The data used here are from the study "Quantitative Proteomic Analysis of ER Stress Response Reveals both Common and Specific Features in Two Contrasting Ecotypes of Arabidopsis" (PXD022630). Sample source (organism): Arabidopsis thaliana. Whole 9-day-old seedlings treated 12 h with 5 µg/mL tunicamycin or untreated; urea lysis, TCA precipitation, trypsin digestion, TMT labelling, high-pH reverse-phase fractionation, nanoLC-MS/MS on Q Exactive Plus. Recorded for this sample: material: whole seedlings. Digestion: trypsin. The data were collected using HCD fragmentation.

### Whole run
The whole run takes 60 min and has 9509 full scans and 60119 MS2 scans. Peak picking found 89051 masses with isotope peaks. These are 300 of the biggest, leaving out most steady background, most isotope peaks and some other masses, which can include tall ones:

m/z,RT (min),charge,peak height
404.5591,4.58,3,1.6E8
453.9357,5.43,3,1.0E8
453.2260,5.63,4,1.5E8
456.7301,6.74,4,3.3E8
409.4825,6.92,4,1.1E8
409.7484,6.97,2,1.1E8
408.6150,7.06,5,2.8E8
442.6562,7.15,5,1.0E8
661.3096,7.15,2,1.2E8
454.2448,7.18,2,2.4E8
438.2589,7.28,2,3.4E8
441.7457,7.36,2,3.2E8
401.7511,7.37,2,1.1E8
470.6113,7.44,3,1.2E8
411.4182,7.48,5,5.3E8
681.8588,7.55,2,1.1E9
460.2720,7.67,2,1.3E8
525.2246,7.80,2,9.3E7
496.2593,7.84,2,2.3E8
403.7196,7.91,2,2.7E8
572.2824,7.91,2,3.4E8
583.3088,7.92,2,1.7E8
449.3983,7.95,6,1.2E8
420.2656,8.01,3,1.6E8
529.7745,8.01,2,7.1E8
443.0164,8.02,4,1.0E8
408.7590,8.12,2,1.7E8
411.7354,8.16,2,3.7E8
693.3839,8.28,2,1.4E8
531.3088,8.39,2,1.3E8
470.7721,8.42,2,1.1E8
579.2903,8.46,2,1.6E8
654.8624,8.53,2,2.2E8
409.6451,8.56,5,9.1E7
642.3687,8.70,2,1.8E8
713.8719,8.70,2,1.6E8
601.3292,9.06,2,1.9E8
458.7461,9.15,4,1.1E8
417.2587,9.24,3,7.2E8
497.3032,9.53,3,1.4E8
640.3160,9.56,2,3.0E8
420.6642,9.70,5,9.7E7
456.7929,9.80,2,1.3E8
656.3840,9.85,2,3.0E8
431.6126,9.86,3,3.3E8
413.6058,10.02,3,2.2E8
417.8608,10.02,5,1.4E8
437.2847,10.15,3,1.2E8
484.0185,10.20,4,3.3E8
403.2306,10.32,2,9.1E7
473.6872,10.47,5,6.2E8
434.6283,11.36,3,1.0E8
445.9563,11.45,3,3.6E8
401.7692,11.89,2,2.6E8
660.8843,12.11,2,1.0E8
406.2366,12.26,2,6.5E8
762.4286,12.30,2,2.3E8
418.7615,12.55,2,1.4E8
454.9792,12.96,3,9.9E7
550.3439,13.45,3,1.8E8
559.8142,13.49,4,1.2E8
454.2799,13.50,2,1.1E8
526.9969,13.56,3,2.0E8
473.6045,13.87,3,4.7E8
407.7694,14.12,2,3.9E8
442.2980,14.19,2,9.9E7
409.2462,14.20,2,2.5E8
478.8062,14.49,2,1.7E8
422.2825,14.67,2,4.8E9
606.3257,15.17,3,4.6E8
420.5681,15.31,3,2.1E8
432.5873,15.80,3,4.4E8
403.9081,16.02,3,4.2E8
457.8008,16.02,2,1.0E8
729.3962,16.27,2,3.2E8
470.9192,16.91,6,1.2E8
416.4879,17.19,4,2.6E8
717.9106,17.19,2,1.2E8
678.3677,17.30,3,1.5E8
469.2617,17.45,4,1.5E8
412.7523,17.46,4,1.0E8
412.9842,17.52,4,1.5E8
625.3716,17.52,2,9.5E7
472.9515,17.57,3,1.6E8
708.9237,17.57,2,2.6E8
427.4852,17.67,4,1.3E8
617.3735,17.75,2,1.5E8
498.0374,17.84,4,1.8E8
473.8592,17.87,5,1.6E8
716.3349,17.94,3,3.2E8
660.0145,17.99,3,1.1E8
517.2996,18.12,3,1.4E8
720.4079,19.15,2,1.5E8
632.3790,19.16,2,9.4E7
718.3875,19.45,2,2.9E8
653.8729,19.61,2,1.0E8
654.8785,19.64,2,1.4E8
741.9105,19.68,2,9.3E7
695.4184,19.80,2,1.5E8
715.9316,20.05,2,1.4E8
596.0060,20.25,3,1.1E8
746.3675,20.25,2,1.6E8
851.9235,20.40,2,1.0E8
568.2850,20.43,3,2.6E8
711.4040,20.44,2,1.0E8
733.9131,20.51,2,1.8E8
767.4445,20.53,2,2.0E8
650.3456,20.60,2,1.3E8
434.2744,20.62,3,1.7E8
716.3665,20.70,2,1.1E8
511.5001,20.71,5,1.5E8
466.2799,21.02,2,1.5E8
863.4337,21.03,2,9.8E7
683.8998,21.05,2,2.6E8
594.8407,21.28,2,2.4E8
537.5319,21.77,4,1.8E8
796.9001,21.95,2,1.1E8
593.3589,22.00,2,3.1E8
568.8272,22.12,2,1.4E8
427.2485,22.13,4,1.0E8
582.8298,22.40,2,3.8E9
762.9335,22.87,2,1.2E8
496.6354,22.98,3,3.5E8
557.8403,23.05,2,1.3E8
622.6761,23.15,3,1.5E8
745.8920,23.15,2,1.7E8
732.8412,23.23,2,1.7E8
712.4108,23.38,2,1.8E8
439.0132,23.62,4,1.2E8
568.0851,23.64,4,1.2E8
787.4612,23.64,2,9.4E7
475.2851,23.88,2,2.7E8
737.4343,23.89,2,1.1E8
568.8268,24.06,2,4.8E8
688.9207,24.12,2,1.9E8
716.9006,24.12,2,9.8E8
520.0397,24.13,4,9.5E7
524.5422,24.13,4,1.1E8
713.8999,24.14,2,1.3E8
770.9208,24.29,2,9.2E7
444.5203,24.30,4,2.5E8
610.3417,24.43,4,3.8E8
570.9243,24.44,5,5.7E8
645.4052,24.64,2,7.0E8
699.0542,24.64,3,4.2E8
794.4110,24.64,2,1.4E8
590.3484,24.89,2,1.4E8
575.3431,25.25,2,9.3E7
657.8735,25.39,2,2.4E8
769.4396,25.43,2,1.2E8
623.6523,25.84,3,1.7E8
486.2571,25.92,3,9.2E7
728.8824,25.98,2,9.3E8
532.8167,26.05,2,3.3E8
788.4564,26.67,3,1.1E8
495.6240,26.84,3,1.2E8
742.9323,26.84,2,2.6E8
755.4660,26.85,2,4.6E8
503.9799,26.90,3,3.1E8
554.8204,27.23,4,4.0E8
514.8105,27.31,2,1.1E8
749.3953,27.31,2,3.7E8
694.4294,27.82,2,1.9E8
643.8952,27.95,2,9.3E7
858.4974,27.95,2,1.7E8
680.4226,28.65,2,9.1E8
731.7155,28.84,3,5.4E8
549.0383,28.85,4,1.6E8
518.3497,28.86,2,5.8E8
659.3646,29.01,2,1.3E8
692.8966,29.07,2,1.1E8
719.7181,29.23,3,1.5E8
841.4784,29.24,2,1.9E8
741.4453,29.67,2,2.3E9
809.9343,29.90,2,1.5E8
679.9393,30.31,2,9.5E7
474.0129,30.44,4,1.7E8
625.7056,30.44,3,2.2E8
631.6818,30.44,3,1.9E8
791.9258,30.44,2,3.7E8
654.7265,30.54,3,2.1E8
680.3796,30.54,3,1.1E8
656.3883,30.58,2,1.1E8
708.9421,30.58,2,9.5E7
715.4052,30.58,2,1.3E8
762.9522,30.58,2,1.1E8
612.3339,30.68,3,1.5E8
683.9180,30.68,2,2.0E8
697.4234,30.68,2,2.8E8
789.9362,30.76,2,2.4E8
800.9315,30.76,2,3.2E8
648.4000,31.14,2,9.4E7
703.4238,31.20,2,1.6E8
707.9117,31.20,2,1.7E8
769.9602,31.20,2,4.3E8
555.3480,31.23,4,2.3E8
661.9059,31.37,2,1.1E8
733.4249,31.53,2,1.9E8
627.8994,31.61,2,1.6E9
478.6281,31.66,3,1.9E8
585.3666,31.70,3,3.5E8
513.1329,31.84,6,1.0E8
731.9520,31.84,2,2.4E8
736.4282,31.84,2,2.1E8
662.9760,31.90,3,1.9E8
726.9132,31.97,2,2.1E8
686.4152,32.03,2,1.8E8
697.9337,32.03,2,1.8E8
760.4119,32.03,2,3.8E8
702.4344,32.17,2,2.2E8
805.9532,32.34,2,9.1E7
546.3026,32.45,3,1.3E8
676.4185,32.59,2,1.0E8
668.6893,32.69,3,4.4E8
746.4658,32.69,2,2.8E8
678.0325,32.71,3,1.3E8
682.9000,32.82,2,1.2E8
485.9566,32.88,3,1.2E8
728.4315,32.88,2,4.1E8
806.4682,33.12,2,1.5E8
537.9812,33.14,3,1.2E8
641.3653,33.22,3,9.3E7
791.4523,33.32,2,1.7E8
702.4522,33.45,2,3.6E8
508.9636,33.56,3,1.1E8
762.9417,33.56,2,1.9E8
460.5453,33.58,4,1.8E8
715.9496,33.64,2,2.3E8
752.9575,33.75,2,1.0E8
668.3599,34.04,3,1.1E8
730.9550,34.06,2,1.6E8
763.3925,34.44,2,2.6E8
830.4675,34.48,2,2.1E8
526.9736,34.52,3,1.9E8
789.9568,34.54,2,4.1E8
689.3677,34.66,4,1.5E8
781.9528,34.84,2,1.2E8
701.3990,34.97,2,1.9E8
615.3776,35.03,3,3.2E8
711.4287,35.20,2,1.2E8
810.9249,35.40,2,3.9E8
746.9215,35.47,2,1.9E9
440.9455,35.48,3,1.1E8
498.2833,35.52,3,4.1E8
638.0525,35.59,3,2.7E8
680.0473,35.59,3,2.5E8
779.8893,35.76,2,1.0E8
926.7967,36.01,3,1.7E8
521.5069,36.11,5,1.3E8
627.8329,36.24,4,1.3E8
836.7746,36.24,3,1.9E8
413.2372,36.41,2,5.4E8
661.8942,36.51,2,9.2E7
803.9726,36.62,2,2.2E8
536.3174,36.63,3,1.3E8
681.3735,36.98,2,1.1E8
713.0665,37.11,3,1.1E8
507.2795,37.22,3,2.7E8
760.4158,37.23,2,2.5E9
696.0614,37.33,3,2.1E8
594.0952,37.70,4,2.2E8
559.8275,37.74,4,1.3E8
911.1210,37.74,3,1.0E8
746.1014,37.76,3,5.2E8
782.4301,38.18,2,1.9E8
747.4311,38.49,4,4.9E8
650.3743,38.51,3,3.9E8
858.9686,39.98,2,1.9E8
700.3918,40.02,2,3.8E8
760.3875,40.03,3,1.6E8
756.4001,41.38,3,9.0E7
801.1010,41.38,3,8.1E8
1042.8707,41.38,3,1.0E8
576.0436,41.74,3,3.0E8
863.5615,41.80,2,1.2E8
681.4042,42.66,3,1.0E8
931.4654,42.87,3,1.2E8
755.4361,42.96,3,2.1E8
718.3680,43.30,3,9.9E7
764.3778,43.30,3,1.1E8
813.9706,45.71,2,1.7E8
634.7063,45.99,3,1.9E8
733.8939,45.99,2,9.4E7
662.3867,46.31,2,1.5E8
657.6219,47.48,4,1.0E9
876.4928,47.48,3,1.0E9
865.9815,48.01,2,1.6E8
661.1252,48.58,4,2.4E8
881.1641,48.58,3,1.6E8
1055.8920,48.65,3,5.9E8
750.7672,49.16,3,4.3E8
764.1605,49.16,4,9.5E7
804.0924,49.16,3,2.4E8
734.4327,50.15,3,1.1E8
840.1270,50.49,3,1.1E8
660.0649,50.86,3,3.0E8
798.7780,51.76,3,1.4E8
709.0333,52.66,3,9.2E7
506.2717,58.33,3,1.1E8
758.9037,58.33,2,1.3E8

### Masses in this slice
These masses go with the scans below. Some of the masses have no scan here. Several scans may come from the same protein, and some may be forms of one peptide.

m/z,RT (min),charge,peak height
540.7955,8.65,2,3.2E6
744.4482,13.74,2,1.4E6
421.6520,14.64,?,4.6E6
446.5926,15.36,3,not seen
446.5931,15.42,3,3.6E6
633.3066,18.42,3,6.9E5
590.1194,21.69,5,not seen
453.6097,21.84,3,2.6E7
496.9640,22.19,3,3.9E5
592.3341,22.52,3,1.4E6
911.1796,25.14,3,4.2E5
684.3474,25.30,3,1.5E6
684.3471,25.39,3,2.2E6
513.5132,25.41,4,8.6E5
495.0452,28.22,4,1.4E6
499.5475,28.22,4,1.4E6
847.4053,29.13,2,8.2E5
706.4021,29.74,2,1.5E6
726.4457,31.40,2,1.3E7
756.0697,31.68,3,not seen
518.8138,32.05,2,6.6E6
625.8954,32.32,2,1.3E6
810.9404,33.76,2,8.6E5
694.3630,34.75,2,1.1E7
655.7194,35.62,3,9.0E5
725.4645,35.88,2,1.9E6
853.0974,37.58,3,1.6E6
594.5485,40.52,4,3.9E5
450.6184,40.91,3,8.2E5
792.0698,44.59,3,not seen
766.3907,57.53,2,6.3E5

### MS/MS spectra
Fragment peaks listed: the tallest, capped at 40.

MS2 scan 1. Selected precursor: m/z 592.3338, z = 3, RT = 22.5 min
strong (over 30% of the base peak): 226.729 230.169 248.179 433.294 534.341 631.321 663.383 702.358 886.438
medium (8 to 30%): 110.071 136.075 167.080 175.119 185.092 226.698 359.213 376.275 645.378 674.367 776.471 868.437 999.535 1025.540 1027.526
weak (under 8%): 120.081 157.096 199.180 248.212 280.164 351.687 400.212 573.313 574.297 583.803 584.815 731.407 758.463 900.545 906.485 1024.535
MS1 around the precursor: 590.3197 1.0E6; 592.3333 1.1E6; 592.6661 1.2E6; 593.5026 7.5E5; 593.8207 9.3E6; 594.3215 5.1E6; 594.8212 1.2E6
Identified fragments: 376.28 [y1] | 433.29 [y2] | 534.34 [y3] | 663.38 [y4] | 776.47 [y5] | 359.21 [b1] | 574.30 [b4] | 631.32 [b5] | 702.36 [b6] | 886.44 [b8] | 999.54 [b9] | 645.38 [y4-H2O] | 758.46 [y5-H2O] | 868.44 [b8-H2O] | 674.37 [a6] | 157.10 [internal PS-CO] | 167.08 [internal PS-H2O] | 185.09 [internal PS] | 230.17 [tag ion]
Interpretation: (+229.16)-EAGSGAPSLLETGK(+229.16)
Probability: 99%

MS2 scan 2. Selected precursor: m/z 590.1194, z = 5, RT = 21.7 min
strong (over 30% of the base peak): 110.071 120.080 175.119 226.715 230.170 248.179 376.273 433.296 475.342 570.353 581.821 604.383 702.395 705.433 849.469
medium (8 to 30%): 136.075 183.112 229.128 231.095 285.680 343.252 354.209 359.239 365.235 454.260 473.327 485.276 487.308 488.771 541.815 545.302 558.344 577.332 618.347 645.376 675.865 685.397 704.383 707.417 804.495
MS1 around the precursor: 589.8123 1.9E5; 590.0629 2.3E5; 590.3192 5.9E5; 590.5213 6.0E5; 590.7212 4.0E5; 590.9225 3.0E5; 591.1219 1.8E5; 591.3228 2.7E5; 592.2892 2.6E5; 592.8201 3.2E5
Identified fragments: nothing assigned
Interpretation: unknown

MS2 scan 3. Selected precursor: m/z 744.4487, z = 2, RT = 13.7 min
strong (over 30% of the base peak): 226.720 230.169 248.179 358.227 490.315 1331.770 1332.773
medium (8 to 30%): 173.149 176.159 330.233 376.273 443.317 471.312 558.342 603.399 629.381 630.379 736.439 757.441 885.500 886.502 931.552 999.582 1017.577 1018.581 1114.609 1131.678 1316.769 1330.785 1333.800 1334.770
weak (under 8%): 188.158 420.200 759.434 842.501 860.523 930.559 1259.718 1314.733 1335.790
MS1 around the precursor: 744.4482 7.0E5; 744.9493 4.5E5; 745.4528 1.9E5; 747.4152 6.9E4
Identified fragments: 376.27 [y1] | 490.32 [y2] | 603.40 [y3] | 930.56 [y6] | 1017.58 [y7] | 358.23 [b1] | 471.31 [b2] | 558.34 [b3] | 629.38 [b4] | 757.44 [b5] | 885.50 [b6] | 842.50 [y5-NH3] | 999.58 [y7-H2O] | 330.23 [a1] | 443.32 [a2] | 230.17 [tag ion]
Interpretation: (+229.16)-QISAQQINK(+229.16)
Probability: 99%

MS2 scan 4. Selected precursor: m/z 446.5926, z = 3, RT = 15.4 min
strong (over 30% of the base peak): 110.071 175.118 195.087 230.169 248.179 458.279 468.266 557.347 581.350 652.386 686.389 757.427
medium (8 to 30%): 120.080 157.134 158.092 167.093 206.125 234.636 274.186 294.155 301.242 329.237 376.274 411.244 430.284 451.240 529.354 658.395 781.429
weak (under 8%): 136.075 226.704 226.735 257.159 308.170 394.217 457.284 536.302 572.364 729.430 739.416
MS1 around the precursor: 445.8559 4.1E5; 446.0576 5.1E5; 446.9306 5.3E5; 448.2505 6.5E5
Identified fragments: 175.12 [y1] | 274.19 [y2] | 411.24 [y3] | 206.13 [y3^2] | 468.27 [y4] | 234.64 [y4^2] | 581.35 [y5] | 652.39 [y6] | 781.43 [y7] | 329.24 [b1] | 458.28 [b2] | 557.35 [b3] | 686.39 [b4] | 757.43 [b5] | 158.09 [y1-NH3] | 257.16 [y2-NH3] | 394.22 [y3-NH3] | 451.24 [y4-NH3] | 739.42 [b5-H2O] | 301.24 [a1] | 430.28 [a2] | 529.35 [a3] | 658.40 [a4] | 729.43 [a5] | 167.09 [internal GH-CO] | 195.09 [internal GH] | 294.16 [internal GHV] | 308.17 [internal IGH] | 110.07 [Imm-H] | 230.17 [tag ion]
Interpretation: (+229.16)-VEVEAIGHVR
Probability: 99%

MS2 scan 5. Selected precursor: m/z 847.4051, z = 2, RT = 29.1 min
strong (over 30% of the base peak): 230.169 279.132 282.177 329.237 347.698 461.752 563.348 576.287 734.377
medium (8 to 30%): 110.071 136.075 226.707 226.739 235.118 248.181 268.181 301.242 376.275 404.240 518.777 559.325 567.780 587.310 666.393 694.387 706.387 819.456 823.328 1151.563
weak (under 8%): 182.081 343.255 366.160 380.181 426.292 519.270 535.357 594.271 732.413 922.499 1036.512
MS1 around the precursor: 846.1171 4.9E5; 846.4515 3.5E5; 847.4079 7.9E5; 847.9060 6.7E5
Identified fragments: 182.08 [y1] | 279.13 [y2] | 380.18 [y3] | 329.24 [b1] | 426.29 [b2] | 563.35 [b3] | 694.39 [b4] | 922.50 [b6] | 461.75 [b6^2] | 518.78 [b7^2] | 1151.56 [b8] | 576.29 [b8^2] | 567.78 [b8-NH3^2] | 301.24 [a1] | 535.36 [a3] | 666.39 [a4] | 235.12 [internal PH] | 366.16 [internal PHM] | 594.27 [internal PHMLD] | 110.07 [Imm-H] | 136.08 [Imm-Y] | 230.17 [tag ion] | 519.27 [b7^2 13C]
Interpretation: (+229.16)-VPHMLDNDYTPY
Probability: 99%

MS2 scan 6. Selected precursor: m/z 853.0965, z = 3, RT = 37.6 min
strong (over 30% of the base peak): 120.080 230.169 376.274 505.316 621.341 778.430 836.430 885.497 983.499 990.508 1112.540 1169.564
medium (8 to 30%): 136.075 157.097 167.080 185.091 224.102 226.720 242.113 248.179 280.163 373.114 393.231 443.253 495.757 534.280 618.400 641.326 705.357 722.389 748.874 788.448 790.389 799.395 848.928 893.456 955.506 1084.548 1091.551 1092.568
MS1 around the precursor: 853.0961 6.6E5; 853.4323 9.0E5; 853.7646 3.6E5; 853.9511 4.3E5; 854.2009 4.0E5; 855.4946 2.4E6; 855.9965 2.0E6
Identified fragments: 376.27 [y1] | 505.32 [y2] | 618.40 [y3] | 778.43 [y4] | 893.46 [y5] | 990.51 [y6] | 495.76 [y6^2] | 1091.55 [y7] | 393.23 [b1] | 621.34 [b3] | 722.39 [b4] | 836.43 [b5] | 983.50 [b6] | 1112.54 [b7] | 1169.56 [b8] | 955.51 [a6] | 1084.55 [a7] | 157.10 [internal PS-CO] | 167.08 [internal PS-H2O] | 185.09 [internal PS] | 224.10 [internal GPS-H2O] | 242.11 [internal GPS] | 373.11 [internal PDC(+57.02)] | 120.08 [Imm-F] | 136.08 [Imm-Y] | 230.17 [tag ion] | 1092.57 [y7 13C]
Interpretation: (+229.16)-YIDTNFEGPSLTPDC(+57.02)LEK(+229.16)
Probability: 99%

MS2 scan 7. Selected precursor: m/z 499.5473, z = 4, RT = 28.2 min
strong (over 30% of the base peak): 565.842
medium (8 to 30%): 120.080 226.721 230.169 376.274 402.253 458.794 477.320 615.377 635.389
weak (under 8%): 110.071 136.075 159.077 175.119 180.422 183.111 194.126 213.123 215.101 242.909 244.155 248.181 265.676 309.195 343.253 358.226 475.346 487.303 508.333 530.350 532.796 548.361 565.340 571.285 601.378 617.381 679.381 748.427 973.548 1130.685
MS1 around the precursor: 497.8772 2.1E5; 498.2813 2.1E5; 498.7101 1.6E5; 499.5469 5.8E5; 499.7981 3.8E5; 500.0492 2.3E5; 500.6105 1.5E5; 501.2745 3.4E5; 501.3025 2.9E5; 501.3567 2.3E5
Identified fragments: 376.27 [y1] | 477.32 [y2] | 548.36 [y3] | 635.39 [y4] | 402.25 [b3^2] | 458.79 [b4^2] | 508.33 [b5^2] | 1130.69 [b6] | 565.84 [b6^2] | 615.38 [b7^2] | 530.35 [y3-H2O] | 265.68 [y3-H2O^2] | 617.38 [y4-H2O] | 309.20 [y4-H2O^2] | 748.43 [y5-H2O] | 159.08 [internal SA] | 215.10 [internal VD] | 230.17 [tag ion]
Interpretation: (+229.16)-K(+229.16)TDIVDVMSATK(+229.16)
Probability: 99%

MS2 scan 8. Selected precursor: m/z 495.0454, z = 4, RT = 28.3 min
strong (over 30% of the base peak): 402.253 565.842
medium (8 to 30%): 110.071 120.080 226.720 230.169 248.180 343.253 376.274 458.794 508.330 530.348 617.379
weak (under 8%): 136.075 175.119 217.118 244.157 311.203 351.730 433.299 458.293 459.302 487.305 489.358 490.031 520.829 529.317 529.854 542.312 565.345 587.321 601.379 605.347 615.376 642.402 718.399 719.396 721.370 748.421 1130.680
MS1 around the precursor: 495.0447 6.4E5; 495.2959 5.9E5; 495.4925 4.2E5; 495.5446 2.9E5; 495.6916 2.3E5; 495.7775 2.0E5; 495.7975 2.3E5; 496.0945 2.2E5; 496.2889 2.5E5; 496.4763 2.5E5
Compared with scan 7, this peptide measures about 18.01 Da lighter. Shared peaks include scan 7's b3^2, b4^2, b5^2, b6, b6^2, b7^2 and y1. Moved by the same mass: scan 7's y3 to 530.35, y4 to 617.38.
Identified fragments: 376.27 [y1] | 530.35 [y3] | 617.38 [y4] | 748.42 [y5] | 402.25 [b3^2] | 458.79 [b4^2] | 508.33 [b5^2] | 1130.68 [b6] | 565.84 [b6^2] | 615.38 [b7^2] | 230.17 [tag ion] | 459.30 [b4^2 13C]
Interpretation: (+229.16)-K(+229.16)TDIVDVMSAT(-18.01)K(+229.16)
Probability: 90%

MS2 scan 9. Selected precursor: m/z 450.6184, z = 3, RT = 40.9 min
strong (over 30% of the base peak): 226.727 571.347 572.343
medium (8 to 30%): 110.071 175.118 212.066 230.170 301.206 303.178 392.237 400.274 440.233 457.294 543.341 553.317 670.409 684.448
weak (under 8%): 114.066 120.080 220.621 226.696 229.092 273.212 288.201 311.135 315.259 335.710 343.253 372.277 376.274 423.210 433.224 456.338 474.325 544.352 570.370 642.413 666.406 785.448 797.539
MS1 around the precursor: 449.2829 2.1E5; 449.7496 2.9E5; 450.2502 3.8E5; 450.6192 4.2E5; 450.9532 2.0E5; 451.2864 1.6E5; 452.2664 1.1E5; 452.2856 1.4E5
Identified fragments: 175.12 [y1] | 303.18 [y2] | 440.23 [y3] | 220.62 [y3^2] | 553.32 [y4] | 666.41 [y5] | 343.25 [b1] | 456.34 [b2] | 684.45 [b4] | 797.54 [b5] | 423.21 [y3-NH3] | 315.26 [a1] | 110.07 [Imm-H] | 230.17 [tag ion]
Interpretation: (+229.16)-ILDLLLHQR
Probability: 99%

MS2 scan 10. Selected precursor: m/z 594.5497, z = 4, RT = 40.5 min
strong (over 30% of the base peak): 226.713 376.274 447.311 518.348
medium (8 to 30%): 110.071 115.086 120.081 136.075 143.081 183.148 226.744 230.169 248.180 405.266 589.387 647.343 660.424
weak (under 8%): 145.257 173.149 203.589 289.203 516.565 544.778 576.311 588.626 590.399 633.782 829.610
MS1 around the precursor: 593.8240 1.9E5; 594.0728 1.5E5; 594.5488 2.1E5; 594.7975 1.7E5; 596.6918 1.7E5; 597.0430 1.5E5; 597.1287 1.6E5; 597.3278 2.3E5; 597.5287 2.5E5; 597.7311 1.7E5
Identified fragments: nothing assigned
Interpretation: unassigned

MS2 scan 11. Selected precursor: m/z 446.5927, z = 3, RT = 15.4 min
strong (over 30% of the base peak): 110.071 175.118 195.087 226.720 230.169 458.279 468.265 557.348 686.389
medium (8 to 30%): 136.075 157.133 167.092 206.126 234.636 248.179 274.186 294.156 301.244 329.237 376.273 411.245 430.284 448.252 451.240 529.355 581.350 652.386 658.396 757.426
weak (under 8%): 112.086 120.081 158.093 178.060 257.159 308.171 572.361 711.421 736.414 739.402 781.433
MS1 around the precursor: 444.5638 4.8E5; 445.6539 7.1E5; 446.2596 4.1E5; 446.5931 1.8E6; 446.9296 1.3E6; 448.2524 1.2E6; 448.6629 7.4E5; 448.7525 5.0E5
Same precursor as scan 4 and at about the same time. Recurring here: scan 4's y2, y3, y3^2, y4, y4^2, y5, y6 and y7.
Identified fragments: 175.12 [y1] | 274.19 [y2] | 411.25 [y3] | 206.13 [y3^2] | 468.27 [y4] | 234.64 [y4^2] | 581.35 [y5] | 652.39 [y6] | 781.43 [y7] | 329.24 [b1] | 458.28 [b2] | 557.35 [b3] | 686.39 [b4] | 757.43 [b5] | 158.09 [y1-NH3] | 257.16 [y2-NH3] | 451.24 [y4-NH3] | 301.24 [a1] | 430.28 [a2] | 529.36 [a3] | 658.40 [a4] | 167.09 [internal GH-CO] | 195.09 [internal GH] | 294.16 [internal GHV] | 308.17 [internal IGH] | 110.07 [Imm-H] | 112.09 [Imm-R-NH3] | 230.17 [tag ion]
Interpretation: (+229.16)-VEVEAIGHVR
Probability: 99%

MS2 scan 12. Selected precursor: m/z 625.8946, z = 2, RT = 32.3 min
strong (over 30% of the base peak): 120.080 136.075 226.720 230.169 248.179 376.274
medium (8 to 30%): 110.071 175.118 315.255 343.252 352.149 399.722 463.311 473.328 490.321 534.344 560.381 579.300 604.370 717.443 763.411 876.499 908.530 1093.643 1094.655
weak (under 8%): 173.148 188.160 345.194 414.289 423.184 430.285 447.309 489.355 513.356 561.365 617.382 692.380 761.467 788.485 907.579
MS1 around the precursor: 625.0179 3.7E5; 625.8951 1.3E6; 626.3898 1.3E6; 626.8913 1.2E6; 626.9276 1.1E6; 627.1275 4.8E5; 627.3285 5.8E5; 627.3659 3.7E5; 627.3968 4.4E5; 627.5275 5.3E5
Identified fragments: 376.27 [y1] | 463.31 [y2] | 534.34 [y3] | 761.47 [y5] | 908.53 [y6] | 343.25 [b1] | 490.32 [b2] | 604.37 [b3] | 717.44 [b4] | 788.49 [b5] | 315.26 [a1] | 617.38 [parent-NH3^2] | 120.08 [Imm-F] | 230.17 [tag ion]
Interpretation: (+229.16)-LFNLASK(+229.16)
Probability: 90%
Lower-ranked matches: (+229.16)-IFNLASK(+229.16) (10%)

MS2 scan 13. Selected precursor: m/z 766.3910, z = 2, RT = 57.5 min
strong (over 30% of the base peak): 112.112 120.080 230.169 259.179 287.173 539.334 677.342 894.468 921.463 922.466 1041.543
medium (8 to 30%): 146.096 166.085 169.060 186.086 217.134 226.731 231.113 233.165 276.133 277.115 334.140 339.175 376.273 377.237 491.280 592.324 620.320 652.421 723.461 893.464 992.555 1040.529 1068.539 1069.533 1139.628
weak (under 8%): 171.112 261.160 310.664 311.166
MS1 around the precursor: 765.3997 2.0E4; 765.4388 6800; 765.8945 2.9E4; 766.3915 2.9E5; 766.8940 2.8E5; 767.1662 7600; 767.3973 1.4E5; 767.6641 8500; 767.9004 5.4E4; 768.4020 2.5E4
Identified fragments: 166.09 [y1] | 377.24 [b1] | 491.28 [b2] | 620.32 [b3] | 677.34 [b4] | 921.46 [b6] | 1068.54 [b7] | 276.13 [y2-H2O] | 277.12 [y2-NH3] | 334.14 [y3-NH3] | 592.32 [a3] | 893.46 [a6] | 1040.53 [a7] | 120.08 [Imm-F] | 230.17 [tag ion]
Interpretation: (+229.16)-FNEGPFFLGQF
Probability: 99%

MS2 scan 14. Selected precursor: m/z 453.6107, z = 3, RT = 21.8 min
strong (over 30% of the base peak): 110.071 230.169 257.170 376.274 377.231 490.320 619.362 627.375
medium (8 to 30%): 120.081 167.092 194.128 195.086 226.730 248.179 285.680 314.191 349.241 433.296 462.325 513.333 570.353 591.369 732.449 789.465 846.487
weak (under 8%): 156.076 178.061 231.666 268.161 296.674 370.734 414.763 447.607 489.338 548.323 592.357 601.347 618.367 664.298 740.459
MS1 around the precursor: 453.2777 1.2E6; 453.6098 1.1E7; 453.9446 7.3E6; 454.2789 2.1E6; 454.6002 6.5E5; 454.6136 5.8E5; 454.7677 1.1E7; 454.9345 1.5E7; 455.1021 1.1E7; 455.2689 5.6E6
Identified fragments: 376.27 [y1] | 513.33 [y2] | 257.17 [y2^2] | 570.35 [y3] | 285.68 [y3^2] | 627.38 [y4] | 314.19 [y4^2] | 740.46 [y5] | 370.73 [y5^2] | 490.32 [b2] | 619.36 [b3] | 732.45 [b4] | 789.47 [b5] | 846.49 [b6] | 601.35 [b3-H2O] | 349.24 [a1] | 462.33 [a2] | 591.37 [a3] | 447.61 [parent-H2O^3] | 167.09 [internal GH-CO] | 195.09 [internal GH] | 110.07 [Imm-H] | 120.08 [Imm-F] | 230.17 [tag ion]
Interpretation: (+229.16)-FIELGGHK(+229.16)
Probability: 99%

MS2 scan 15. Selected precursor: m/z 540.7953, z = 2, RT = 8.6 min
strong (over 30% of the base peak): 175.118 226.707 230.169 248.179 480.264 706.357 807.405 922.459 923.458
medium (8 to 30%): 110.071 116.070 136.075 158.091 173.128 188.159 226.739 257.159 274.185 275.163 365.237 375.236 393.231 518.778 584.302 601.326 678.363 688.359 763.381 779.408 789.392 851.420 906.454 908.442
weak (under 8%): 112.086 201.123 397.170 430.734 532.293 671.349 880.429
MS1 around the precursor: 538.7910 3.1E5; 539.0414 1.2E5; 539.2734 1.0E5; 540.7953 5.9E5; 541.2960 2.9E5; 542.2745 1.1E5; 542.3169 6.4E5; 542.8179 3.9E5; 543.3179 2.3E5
Identified fragments: 175.12 [y1] | 274.19 [y2] | 375.24 [y3] | 601.33 [y5] | 688.36 [y6] | 393.23 [b1] | 480.26 [b2] | 706.36 [b4] | 807.41 [b5] | 158.09 [y1-NH3] | 257.16 [y2-NH3] | 584.30 [y5-NH3] | 789.39 [b5-H2O] | 365.24 [a1] | 678.36 [a4] | 779.41 [a5] | 173.13 [internal TV-CO] | 201.12 [internal TV] | 112.09 [Imm-R-NH3] | 136.08 [Imm-Y] | 230.17 [tag ion]
Interpretation: (+229.16)-YSPETVR
Probability: 99%

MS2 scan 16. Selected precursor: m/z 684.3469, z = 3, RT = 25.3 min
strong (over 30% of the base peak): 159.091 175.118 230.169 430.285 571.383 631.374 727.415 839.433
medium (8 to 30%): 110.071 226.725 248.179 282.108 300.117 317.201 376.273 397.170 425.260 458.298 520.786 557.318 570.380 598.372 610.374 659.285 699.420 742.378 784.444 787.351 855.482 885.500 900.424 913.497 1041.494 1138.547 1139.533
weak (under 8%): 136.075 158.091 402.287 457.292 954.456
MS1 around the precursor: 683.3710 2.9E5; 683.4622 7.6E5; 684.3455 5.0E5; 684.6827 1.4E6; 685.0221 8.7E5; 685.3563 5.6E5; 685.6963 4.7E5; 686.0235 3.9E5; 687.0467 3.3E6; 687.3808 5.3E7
Identified fragments: 175.12 [y1] | 425.26 [y3] | 742.38 [y6] | 839.43 [y7] | 954.46 [y8] | 1041.49 [y9] | 1138.55 [y10] | 317.20 [b1] | 430.29 [b2] | 598.37 [b4] | 727.42 [b5] | 913.50 [b6] | 158.09 [y1-NH3] | 402.29 [a2] | 570.38 [a4] | 699.42 [a5] | 885.50 [a6] | 282.11 [internal PSD-H2O] | 300.12 [internal PSD] | 397.17 [internal PSDP] | 110.07 [Imm-H] | 159.09 [Imm-W] | 230.17 [tag ion] | 1139.53 [y10 13C]
Interpretation: (+229.16)-SLPAEWPSDPTTDIHR
Probability: 99%

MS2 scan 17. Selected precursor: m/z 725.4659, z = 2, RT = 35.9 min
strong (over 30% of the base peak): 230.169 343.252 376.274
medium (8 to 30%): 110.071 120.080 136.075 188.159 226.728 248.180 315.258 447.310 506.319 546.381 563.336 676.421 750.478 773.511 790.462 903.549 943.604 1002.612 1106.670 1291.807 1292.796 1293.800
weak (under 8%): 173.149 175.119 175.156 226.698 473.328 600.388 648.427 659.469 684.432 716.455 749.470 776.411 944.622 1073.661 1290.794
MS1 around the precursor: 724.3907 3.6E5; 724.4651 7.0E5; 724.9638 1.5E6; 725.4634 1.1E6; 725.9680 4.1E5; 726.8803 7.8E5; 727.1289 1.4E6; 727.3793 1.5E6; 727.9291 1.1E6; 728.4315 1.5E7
Identified fragments: 376.27 [y1] | 447.31 [y2] | 546.38 [y3] | 659.47 [y4] | 773.51 [y5] | 943.60 [y7] | 1106.67 [y8] | 343.25 [b1] | 506.32 [b2] | 563.34 [b3] | 676.42 [b4] | 790.46 [b5] | 903.55 [b6] | 1002.61 [b7] | 1073.66 [b8] | 315.26 [a1] | 648.43 [a4] | 716.46 [parent-NH3^2] | 136.08 [Imm-Y] | 230.17 [tag ion] | 944.62 [y7 13C]
Interpretation: (+229.16)-IYGLNIVAK(+229.16) picked at isotope +1
Probability: 99%

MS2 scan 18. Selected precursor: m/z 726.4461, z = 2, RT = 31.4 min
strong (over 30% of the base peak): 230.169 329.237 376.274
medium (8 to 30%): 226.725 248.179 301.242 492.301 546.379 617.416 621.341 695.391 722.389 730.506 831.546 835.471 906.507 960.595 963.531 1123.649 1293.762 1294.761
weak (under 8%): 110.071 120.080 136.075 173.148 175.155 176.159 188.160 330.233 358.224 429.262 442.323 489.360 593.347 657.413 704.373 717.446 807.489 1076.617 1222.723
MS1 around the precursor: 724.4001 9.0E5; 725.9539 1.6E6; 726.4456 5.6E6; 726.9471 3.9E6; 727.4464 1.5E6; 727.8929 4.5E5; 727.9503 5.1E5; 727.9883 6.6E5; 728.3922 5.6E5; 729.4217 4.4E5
Identified fragments: 376.27 [y1] | 489.36 [y2] | 546.38 [y3] | 617.42 [y4] | 730.51 [y5] | 831.55 [y6] | 960.60 [y7] | 1123.65 [y8] | 329.24 [b1] | 492.30 [b2] | 621.34 [b3] | 722.39 [b4] | 835.47 [b5] | 906.51 [b6] | 963.53 [b7] | 1076.62 [b8] | 704.37 [b4-H2O] | 301.24 [a1] | 593.35 [a3] | 807.49 [a5] | 717.45 [parent-H2O^2] | 136.08 [Imm-Y] | 230.17 [tag ion]
Interpretation: (+229.16)-VYETLAGIK(+229.16)
Probability: 99%

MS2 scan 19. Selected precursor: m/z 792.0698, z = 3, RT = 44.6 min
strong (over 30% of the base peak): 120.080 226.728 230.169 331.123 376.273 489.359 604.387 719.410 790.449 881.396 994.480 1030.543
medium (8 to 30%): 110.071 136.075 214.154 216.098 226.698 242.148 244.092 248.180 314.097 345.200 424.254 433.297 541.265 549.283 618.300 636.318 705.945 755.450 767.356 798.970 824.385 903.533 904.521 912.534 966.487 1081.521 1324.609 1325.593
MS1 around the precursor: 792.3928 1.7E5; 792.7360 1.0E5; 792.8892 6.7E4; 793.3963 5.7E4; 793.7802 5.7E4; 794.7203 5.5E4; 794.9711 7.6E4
Identified fragments: 376.27 [y1] | 489.36 [y2] | 604.39 [y3] | 719.41 [y4] | 790.45 [y5] | 903.53 [y6] | 345.20 [b1] | 549.28 [b3] | 636.32 [b4] | 767.36 [b5] | 824.39 [b6] | 881.40 [b7] | 994.48 [b8] | 1081.52 [b9] | 1324.61 [b11] | 618.30 [b4-H2O] | 966.49 [a8] | 216.10 [internal SQ] | 244.09 [internal QD] | 331.12 [internal SQD] | 120.08 [Imm-F] | 230.17 [tag ion] | 904.52 [y6 13C] | 1325.59 [b11 13C]
Interpretation: (+229.16)-DGFSMGGISQDFLADDIK(+229.16)
Probability: 99%

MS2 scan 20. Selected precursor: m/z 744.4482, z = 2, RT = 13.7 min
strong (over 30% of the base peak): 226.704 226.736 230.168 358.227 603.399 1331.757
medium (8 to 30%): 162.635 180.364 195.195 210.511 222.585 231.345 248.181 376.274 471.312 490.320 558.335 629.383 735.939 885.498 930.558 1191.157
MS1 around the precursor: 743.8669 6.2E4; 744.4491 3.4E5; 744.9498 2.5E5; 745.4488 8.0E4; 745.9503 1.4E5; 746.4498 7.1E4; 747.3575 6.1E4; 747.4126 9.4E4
Same precursor as scan 3 and at about the same time. The peaks in common include scan 3's b2, b3, b4, b6, y1, y2, y3 and y6.
Identified fragments: 376.27 [y1] | 490.32 [y2] | 603.40 [y3] | 930.56 [y6] | 358.23 [b1] | 471.31 [b2] | 558.34 [b3] | 629.38 [b4] | 885.50 [b6] | 735.94 [parent-NH3^2] | 230.17 [tag ion]
Interpretation: (+229.16)-QISAQQINK(+229.16)
Probability: 99%

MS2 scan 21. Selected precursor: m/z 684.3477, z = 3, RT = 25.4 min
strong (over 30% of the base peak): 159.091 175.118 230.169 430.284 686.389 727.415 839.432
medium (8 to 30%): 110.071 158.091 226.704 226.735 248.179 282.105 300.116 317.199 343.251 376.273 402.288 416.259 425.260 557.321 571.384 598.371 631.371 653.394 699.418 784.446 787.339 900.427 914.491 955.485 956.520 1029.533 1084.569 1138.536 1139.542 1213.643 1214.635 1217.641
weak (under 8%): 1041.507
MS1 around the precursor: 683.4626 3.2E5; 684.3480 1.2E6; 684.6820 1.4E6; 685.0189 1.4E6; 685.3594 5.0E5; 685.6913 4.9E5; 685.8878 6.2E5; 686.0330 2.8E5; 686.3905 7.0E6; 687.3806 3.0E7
The same precursor as scan 16 and at about the same time. The peaks in common include scan 16's b1, b2, b4, b5, y1, y3, y7 and y10.
Identified fragments: 175.12 [y1] | 425.26 [y3] | 839.43 [y7] | 1138.54 [y10] | 317.20 [b1] | 430.28 [b2] | 598.37 [b4] | 727.42 [b5] | 158.09 [y1-NH3] | 402.29 [a2] | 699.42 [a5] | 282.11 [internal PSD-H2O] | 300.12 [internal PSD] | 110.07 [Imm-H] | 159.09 [Imm-W] | 230.17 [tag ion]
Interpretation: (+229.16)-SLPAEWPSDPTTDIHR
Probability: 99%

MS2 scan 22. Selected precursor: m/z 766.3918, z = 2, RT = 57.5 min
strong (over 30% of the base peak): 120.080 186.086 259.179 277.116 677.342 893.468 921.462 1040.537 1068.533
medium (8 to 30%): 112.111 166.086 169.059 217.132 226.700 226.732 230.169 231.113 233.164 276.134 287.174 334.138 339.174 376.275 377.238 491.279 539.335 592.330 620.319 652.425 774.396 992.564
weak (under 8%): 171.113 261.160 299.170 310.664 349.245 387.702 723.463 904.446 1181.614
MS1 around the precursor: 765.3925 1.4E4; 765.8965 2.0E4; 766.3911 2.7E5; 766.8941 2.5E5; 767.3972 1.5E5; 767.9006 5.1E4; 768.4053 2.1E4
Same precursor as scan 13 and at about the same time. The peaks in common include scan 13's b1, b2, b3, b4, b6, b7 and y1.
Identified fragments: 166.09 [y1] | 377.24 [b1] | 491.28 [b2] | 620.32 [b3] | 677.34 [b4] | 774.40 [b5] | 921.46 [b6] | 1068.53 [b7] | 1181.61 [b8] | 276.13 [y2-H2O] | 277.12 [y2-NH3] | 334.14 [y3-NH3] | 904.45 [b6-NH3] | 349.25 [a1] | 592.33 [a3] | 893.47 [a6] | 1040.54 [a7] | 171.11 [internal LG] | 186.09 [internal GQ] | 233.16 [internal FL-CO] | 261.16 [internal FL] | 299.17 [internal LGQ] | 120.08 [Imm-F] | 230.17 [tag ion]
Interpretation: (+229.16)-FNEGPFFLGQF
Probability: 99%

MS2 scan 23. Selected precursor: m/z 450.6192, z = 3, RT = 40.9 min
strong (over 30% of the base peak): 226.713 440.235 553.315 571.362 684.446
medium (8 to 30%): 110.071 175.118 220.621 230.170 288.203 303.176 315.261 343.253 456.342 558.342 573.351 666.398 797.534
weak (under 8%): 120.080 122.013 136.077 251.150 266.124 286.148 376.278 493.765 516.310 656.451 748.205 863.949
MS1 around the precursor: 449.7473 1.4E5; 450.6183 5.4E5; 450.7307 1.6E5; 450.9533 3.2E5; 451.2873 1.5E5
The same precursor as scan 9 and at about the same time. The peaks in common include that scan's b4, b5, y1, y2, y3, y3^2, y4 and y5.
Identified fragments: 175.12 [y1] | 303.18 [y2] | 440.24 [y3] | 220.62 [y3^2] | 553.32 [y4] | 666.40 [y5] | 343.25 [b1] | 571.36 [b3] | 684.45 [b4] | 797.53 [b5] | 286.15 [y2-NH3] | 315.26 [a1] | 656.45 [a4] | 251.15 [internal LH] | 266.12 [internal HQ] | 110.07 [Imm-H] | 230.17 [tag ion]
Interpretation: (+229.16)-ILDLLLHQR
Probability: 99%

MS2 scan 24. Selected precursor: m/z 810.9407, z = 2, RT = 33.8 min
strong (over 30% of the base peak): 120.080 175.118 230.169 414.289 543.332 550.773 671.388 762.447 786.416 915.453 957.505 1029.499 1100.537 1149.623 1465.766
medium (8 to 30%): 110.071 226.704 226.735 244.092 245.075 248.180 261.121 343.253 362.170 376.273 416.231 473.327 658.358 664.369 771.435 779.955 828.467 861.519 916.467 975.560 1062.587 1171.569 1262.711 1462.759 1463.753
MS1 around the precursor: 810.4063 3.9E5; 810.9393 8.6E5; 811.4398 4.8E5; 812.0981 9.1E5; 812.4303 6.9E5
Identified fragments: 175.12 [y1] | 664.37 [y5] | 416.23 [b2] | 658.36 [b4] | 771.44 [b5] | 828.47 [b6] | 957.51 [b7] | 120.08 [Imm-F] | 230.17 [tag ion]
Interpretation: (+229.16)-GEIELGEFQLTR
Probability: 99%
Looks chimeric with: (+229.16)-LAEQDENAAISSNVPYTIIR (3+), giving 414.29 [b2] | 543.33 [b3] | 671.39 [b4] | 762.45 [y6] | 786.42 [b5] | 861.52 [y7] | 915.45 [b6] | 975.56 [y8] | 1029.50 [b7] | 1062.59 [y9] | 1100.54 [b8] | 1149.62 [y10] | 1171.57 [b9] | 1262.71 [y11]

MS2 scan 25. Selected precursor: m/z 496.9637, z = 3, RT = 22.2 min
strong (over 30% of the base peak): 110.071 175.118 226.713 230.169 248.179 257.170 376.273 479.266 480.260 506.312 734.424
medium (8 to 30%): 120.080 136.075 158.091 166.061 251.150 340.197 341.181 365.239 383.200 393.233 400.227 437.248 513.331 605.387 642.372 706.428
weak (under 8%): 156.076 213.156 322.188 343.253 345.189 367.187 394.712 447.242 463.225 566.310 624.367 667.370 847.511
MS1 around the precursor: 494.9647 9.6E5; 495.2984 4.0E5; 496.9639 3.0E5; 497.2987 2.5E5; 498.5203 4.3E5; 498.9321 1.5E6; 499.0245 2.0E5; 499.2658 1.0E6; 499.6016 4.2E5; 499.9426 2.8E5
Identified fragments: 376.27 [y1] | 513.33 [y2] | 257.17 [y2^2] | 642.37 [y3] | 393.23 [b1] | 506.31 [b2] | 605.39 [b3] | 734.42 [b4] | 847.51 [b5] | 624.37 [y3-H2O] | 365.24 [a1] | 706.43 [a4] | 213.16 [internal IV] | 110.07 [Imm-H] | 136.08 [Imm-Y] | 230.17 [tag ion]
Interpretation: (+229.16)-YIVELEHK(+229.16)
Probability: 99%

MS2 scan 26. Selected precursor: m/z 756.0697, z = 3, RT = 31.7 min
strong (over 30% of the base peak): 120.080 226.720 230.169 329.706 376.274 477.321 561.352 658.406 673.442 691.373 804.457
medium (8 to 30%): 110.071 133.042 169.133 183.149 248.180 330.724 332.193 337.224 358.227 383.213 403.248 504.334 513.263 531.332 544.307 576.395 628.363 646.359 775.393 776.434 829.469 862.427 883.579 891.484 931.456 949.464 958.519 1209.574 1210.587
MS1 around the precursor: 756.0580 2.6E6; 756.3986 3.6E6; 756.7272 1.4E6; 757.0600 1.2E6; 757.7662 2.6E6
Identified fragments: 376.27 [y1] | 477.32 [y2] | 576.40 [y3] | 673.44 [y4] | 337.22 [y4^2] | 883.58 [y6] | 531.33 [b3] | 646.36 [b4] | 775.39 [b5] | 862.43 [b6] | 949.46 [b7] | 931.46 [b7-H2O] | 120.08 [Imm-F] | 230.17 [tag ion]
Interpretation: (+229.16)-STIDESSFTGEPLPVTK(+229.16)
Probability: 90%
Looks chimeric with: (+229.16)-QWFISTC(+57.02)GVEGNPGQK(+229.16) (3+), giving 504.33 [y2] | 544.31 [b2] | 561.35 [y3] | 658.41 [y4] | 691.37 [b3] | 804.46 [b4] | 829.47 [y6] | 891.48 [b5] | 958.52 [y7] | 1209.57 [b8]

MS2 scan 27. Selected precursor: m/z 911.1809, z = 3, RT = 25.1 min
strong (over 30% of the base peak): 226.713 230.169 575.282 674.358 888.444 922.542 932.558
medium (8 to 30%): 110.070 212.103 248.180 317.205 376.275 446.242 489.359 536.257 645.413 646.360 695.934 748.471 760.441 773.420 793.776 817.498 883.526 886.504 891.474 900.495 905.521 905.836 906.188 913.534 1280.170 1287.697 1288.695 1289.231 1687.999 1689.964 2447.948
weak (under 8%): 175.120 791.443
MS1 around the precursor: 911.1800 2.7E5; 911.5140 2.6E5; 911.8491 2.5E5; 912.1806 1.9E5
Identified fragments: 376.28 [y1] | 489.36 [y2] | 748.47 [y5] | 932.56 [y7] | 645.41 [y8^2] | 695.93 [y9^2] | 760.44 [y10^2] | 922.54 [y13^2] | 317.21 [b1] | 446.24 [b2] | 575.28 [b3] | 674.36 [b4] | 773.42 [b5] | 888.44 [b6] | 900.50 [b12^2] | 817.50 [y6-H2O] | 913.53 [y13-H2O^2] | 891.47 [b12-H2O^2] | 646.36 [a4] | 905.52 [parent-NH3^3] | 212.10 [internal PN] | 230.17 [tag ion]
Interpretation: (+229.16)-SEEVVDPNLETK(+229.16)PSTSALK(+229.16)
Probability: 99%

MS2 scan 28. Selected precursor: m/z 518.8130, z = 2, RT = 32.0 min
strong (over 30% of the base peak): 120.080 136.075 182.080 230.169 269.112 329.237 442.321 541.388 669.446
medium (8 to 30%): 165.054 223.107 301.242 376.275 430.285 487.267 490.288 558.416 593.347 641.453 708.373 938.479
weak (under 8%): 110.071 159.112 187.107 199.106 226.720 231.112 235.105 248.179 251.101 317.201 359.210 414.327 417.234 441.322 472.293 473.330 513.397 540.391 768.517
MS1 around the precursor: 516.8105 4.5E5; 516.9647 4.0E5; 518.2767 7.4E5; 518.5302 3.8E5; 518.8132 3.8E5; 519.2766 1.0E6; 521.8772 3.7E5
Identified fragments: 708.37 [y6] | 329.24 [b1] | 442.32 [b2] | 541.39 [b3] | 301.24 [a1] | 414.33 [a2] | 513.40 [a3] | 136.08 [Imm-Y] | 230.17 [tag ion]
Interpretation: (+229.16)-VLVLSYN
Probability: 35%

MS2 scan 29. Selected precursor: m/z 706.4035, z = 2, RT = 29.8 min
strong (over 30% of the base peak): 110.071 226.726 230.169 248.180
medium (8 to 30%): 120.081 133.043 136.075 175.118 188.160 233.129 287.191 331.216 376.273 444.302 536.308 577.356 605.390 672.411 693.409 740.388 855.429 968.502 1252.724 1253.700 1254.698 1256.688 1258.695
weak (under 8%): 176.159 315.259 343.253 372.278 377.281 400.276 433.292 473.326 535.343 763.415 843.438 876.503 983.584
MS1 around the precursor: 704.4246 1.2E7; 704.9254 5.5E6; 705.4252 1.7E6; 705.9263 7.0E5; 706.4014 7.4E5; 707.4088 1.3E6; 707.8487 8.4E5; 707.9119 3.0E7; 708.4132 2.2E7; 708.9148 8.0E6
Identified fragments: 376.27 [y1] | 536.31 [y2] | 740.39 [y4] | 855.43 [y5] | 968.50 [y6] | 331.22 [b1] | 444.30 [b2] | 672.41 [b4] | 876.50 [b6] | 120.08 [Imm-F] | 133.04 [Imm-C(cam)] | 230.17 [tag ion] | 377.28 [y1 13C]
Interpretation: (+229.16)-TLIDGFC(+57.02)K(+229.16)
Probability: 99%

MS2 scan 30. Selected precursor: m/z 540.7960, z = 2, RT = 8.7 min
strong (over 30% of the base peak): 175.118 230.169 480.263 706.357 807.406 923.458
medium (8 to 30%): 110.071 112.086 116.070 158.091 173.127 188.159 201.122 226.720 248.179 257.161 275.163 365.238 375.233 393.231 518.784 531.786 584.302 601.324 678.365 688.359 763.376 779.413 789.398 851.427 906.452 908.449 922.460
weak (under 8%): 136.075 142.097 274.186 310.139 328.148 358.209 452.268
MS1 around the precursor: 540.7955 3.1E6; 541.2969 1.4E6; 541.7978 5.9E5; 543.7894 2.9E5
Same precursor as scan 15 and at about the same time. Shared peaks include that scan's b2, b4, b5, y1, y2, y3, y5 and y6.
Identified fragments: 175.12 [y1] | 274.19 [y2] | 375.23 [y3] | 601.32 [y5] | 688.36 [y6] | 393.23 [b1] | 480.26 [b2] | 706.36 [b4] | 807.41 [b5] | 158.09 [y1-NH3] | 257.16 [y2-NH3] | 358.21 [y3-NH3] | 584.30 [y5-NH3] | 789.40 [b5-H2O] | 365.24 [a1] | 452.27 [a2] | 678.37 [a4] | 779.41 [a5] | 531.79 [parent-H2O^2] | 173.13 [internal TV-CO] | 201.12 [internal TV] | 310.14 [internal PET-H2O] | 328.15 [internal PET] | 112.09 [Imm-R-NH3] | 136.08 [Imm-Y] | 230.17 [tag ion]
Interpretation: (+229.16)-YSPETVR
Probability: 99%

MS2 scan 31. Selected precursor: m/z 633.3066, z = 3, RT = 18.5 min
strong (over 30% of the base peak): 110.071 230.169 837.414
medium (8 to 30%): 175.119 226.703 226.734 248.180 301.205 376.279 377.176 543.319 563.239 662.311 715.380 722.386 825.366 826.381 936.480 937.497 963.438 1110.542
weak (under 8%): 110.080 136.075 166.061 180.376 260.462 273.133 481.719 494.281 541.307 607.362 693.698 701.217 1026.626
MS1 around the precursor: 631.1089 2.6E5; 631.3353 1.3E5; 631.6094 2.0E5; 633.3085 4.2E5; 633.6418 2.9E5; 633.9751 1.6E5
Identified fragments: 175.12 [y1] | 377.18 [y3] | 563.24 [y5] | 662.31 [y6] | 825.37 [y7] | 481.72 [y8^2] | 494.28 [b2] | 607.36 [b3] | 722.39 [b4] | 837.41 [b5] | 936.48 [b6] | 110.07 [Imm-H] | 136.08 [Imm-Y] | 230.17 [tag ion] | 826.38 [y7 13C] | 937.50 [b6 13C]
Interpretation: (+229.16)-YTIDDVHYVADSDR
Probability: 99%

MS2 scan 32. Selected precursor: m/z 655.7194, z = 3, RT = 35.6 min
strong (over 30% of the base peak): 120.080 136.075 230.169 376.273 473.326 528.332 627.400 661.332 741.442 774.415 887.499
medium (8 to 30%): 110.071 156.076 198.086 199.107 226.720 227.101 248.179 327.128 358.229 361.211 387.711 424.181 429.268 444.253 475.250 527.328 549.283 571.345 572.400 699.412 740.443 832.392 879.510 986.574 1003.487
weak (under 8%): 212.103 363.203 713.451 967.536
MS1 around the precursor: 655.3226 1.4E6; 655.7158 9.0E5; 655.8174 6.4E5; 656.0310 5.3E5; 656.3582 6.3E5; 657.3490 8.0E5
Identified fragments: 376.27 [y1] | 473.33 [y2] | 572.40 [y3] | 879.51 [y6] | 661.33 [b5] | 774.42 [b6] | 887.50 [b7] | 986.57 [b8] | 136.08 [Imm-Y] | 230.17 [tag ion]
Interpretation: (+229.16)-ESSGALIVVGSYVPK(+229.16) picked at isotope +1
Probability: 99%

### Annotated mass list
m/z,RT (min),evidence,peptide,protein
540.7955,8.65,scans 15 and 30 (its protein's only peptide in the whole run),(+229.16)-YSPETVR,ABC1K1 (rests on one peptide)
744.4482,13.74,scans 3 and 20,(+229.16)-QISAQQINK(+229.16),UPF1
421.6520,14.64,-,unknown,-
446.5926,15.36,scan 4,(+229.16)-VEVEAIGHVR,At5g18500 (or a close relative)
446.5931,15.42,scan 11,(+229.16)-VEVEAIGHVR,At5g18500 (or a close relative)
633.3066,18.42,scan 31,(+229.16)-YTIDDVHYVADSDR,T10O22.24 (Q9LM23)
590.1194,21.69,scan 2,unknown,-
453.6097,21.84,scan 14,(+229.16)-FIELGGHK(+229.16),T10O22.24 (Q9LM23)
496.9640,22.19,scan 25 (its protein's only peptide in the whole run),(+229.16)-YIVELEHK(+229.16),BZIP29 (rests on one peptide)
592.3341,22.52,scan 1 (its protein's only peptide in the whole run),(+229.16)-EAGSGAPSLLETGK(+229.16),Uncharacterized protein At2g15860 (Q9XIL7) (rests on one peptide)
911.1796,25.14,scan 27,(+229.16)-SEEVVDPNLETK(+229.16)PSTSALK(+229.16),At5g18500
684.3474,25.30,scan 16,(+229.16)-SLPAEWPSDPTTDIHR,T10O22.24 (Q9LM23)
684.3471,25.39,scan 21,(+229.16)-SLPAEWPSDPTTDIHR,T10O22.24 (Q9LM23)
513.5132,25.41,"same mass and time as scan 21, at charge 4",(+229.16)-SLPAEWPSDPTTDIHR,T10O22.24 (Q9LM23)
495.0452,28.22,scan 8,(+229.16)-K(+229.16)TDIVDVMSAT(-18.01)K(+229.16),T10O22.24 (Q9LM23)
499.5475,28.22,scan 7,(+229.16)-K(+229.16)TDIVDVMSATK(+229.16),T10O22.24 (Q9LM23)
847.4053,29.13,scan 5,(+229.16)-VPHMLDNDYTPY,T10O22.24 (Q9LM23)
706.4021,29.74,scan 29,(+229.16)-TLIDGFC(+57.02)K(+229.16),MEE40 (or a close relative)
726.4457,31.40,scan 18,(+229.16)-VYETLAGIK(+229.16),T10O22.24 (Q9LM23)
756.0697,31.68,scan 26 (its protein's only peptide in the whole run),(+229.16)-STIDESSFTGEPLPVTK(+229.16),PAA1 (rests on one peptide)
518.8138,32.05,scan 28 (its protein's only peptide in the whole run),(+229.16)-VLVLSYN (only a guess),"Endoglucanase (A0A178WME9), if the peptide is right (rests on one peptide)"
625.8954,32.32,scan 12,(+229.16)-LFNLASK(+229.16),MEE40 (or a close relative)
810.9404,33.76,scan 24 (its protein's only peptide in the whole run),(+229.16)-GEIELGEFQLTR,CYP71B11 (rests on one peptide)
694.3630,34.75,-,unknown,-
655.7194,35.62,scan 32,(+229.16)-ESSGALIVVGSYVPK(+229.16) picked at isotope +1,T10O22.24 (Q9LM23)
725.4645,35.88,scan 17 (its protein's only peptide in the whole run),(+229.16)-IYGLNIVAK(+229.16) picked at isotope +1,ADT2 (rests on one peptide)
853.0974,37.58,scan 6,(+229.16)-YIDTNFEGPSLTPDC(+57.02)LEK(+229.16),glutathione transferase (A0A178VGP5)
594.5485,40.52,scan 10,unknown,-
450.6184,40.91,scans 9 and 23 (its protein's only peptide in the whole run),(+229.16)-ILDLLLHQR,At1g02270 (rests on one peptide)
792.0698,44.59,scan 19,(+229.16)-DGFSMGGISQDFLADDIK(+229.16),UPF1
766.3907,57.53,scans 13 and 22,(+229.16)-FNEGPFFLGQF,glutathione transferase (A0A178VGP5)

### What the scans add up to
- Scans 3, 19 and 20: 2 peptides of Regulator of nonsense transcripts 1 homolog (UPF1, Q9FJR0). These scans cover residues 275-283 and 1096-1113 of its 1254 residues.
- Scans 4, 11 and 27: 2 peptides of Probable receptor-like protein kinase At5g18500 (At5g18500, Q8LEB6). These scans cover residues 209-218 and 392-410 of its 484 residues. 1 of the peptides could also come from a close relative.
- Scans 5, 7, 8, 14, 16, 18, 21, 31 and 32: 7 peptides of T10O22.24 (Q9LM23). These scans cover residues 41-48, 576-587, 640-648, 664-679, 809-822, 994-1008 and 1455-1466 of its 1486 residues.
- Scans 6, 13 and 22: 2 peptides of glutathione transferase (AXX17_At3g49590, A0A178VGP5). These scans cover residues 151-168 and 212-222 of its 292 residues.
- Scans 12 and 29: 2 peptides of Pentatricopeptide repeat-containing protein At3g53700, chloroplastic (MEE40, Q9LFF1). These scans cover residues 69-75 and 475-482 of its 754 residues. Each could also come from a close relative.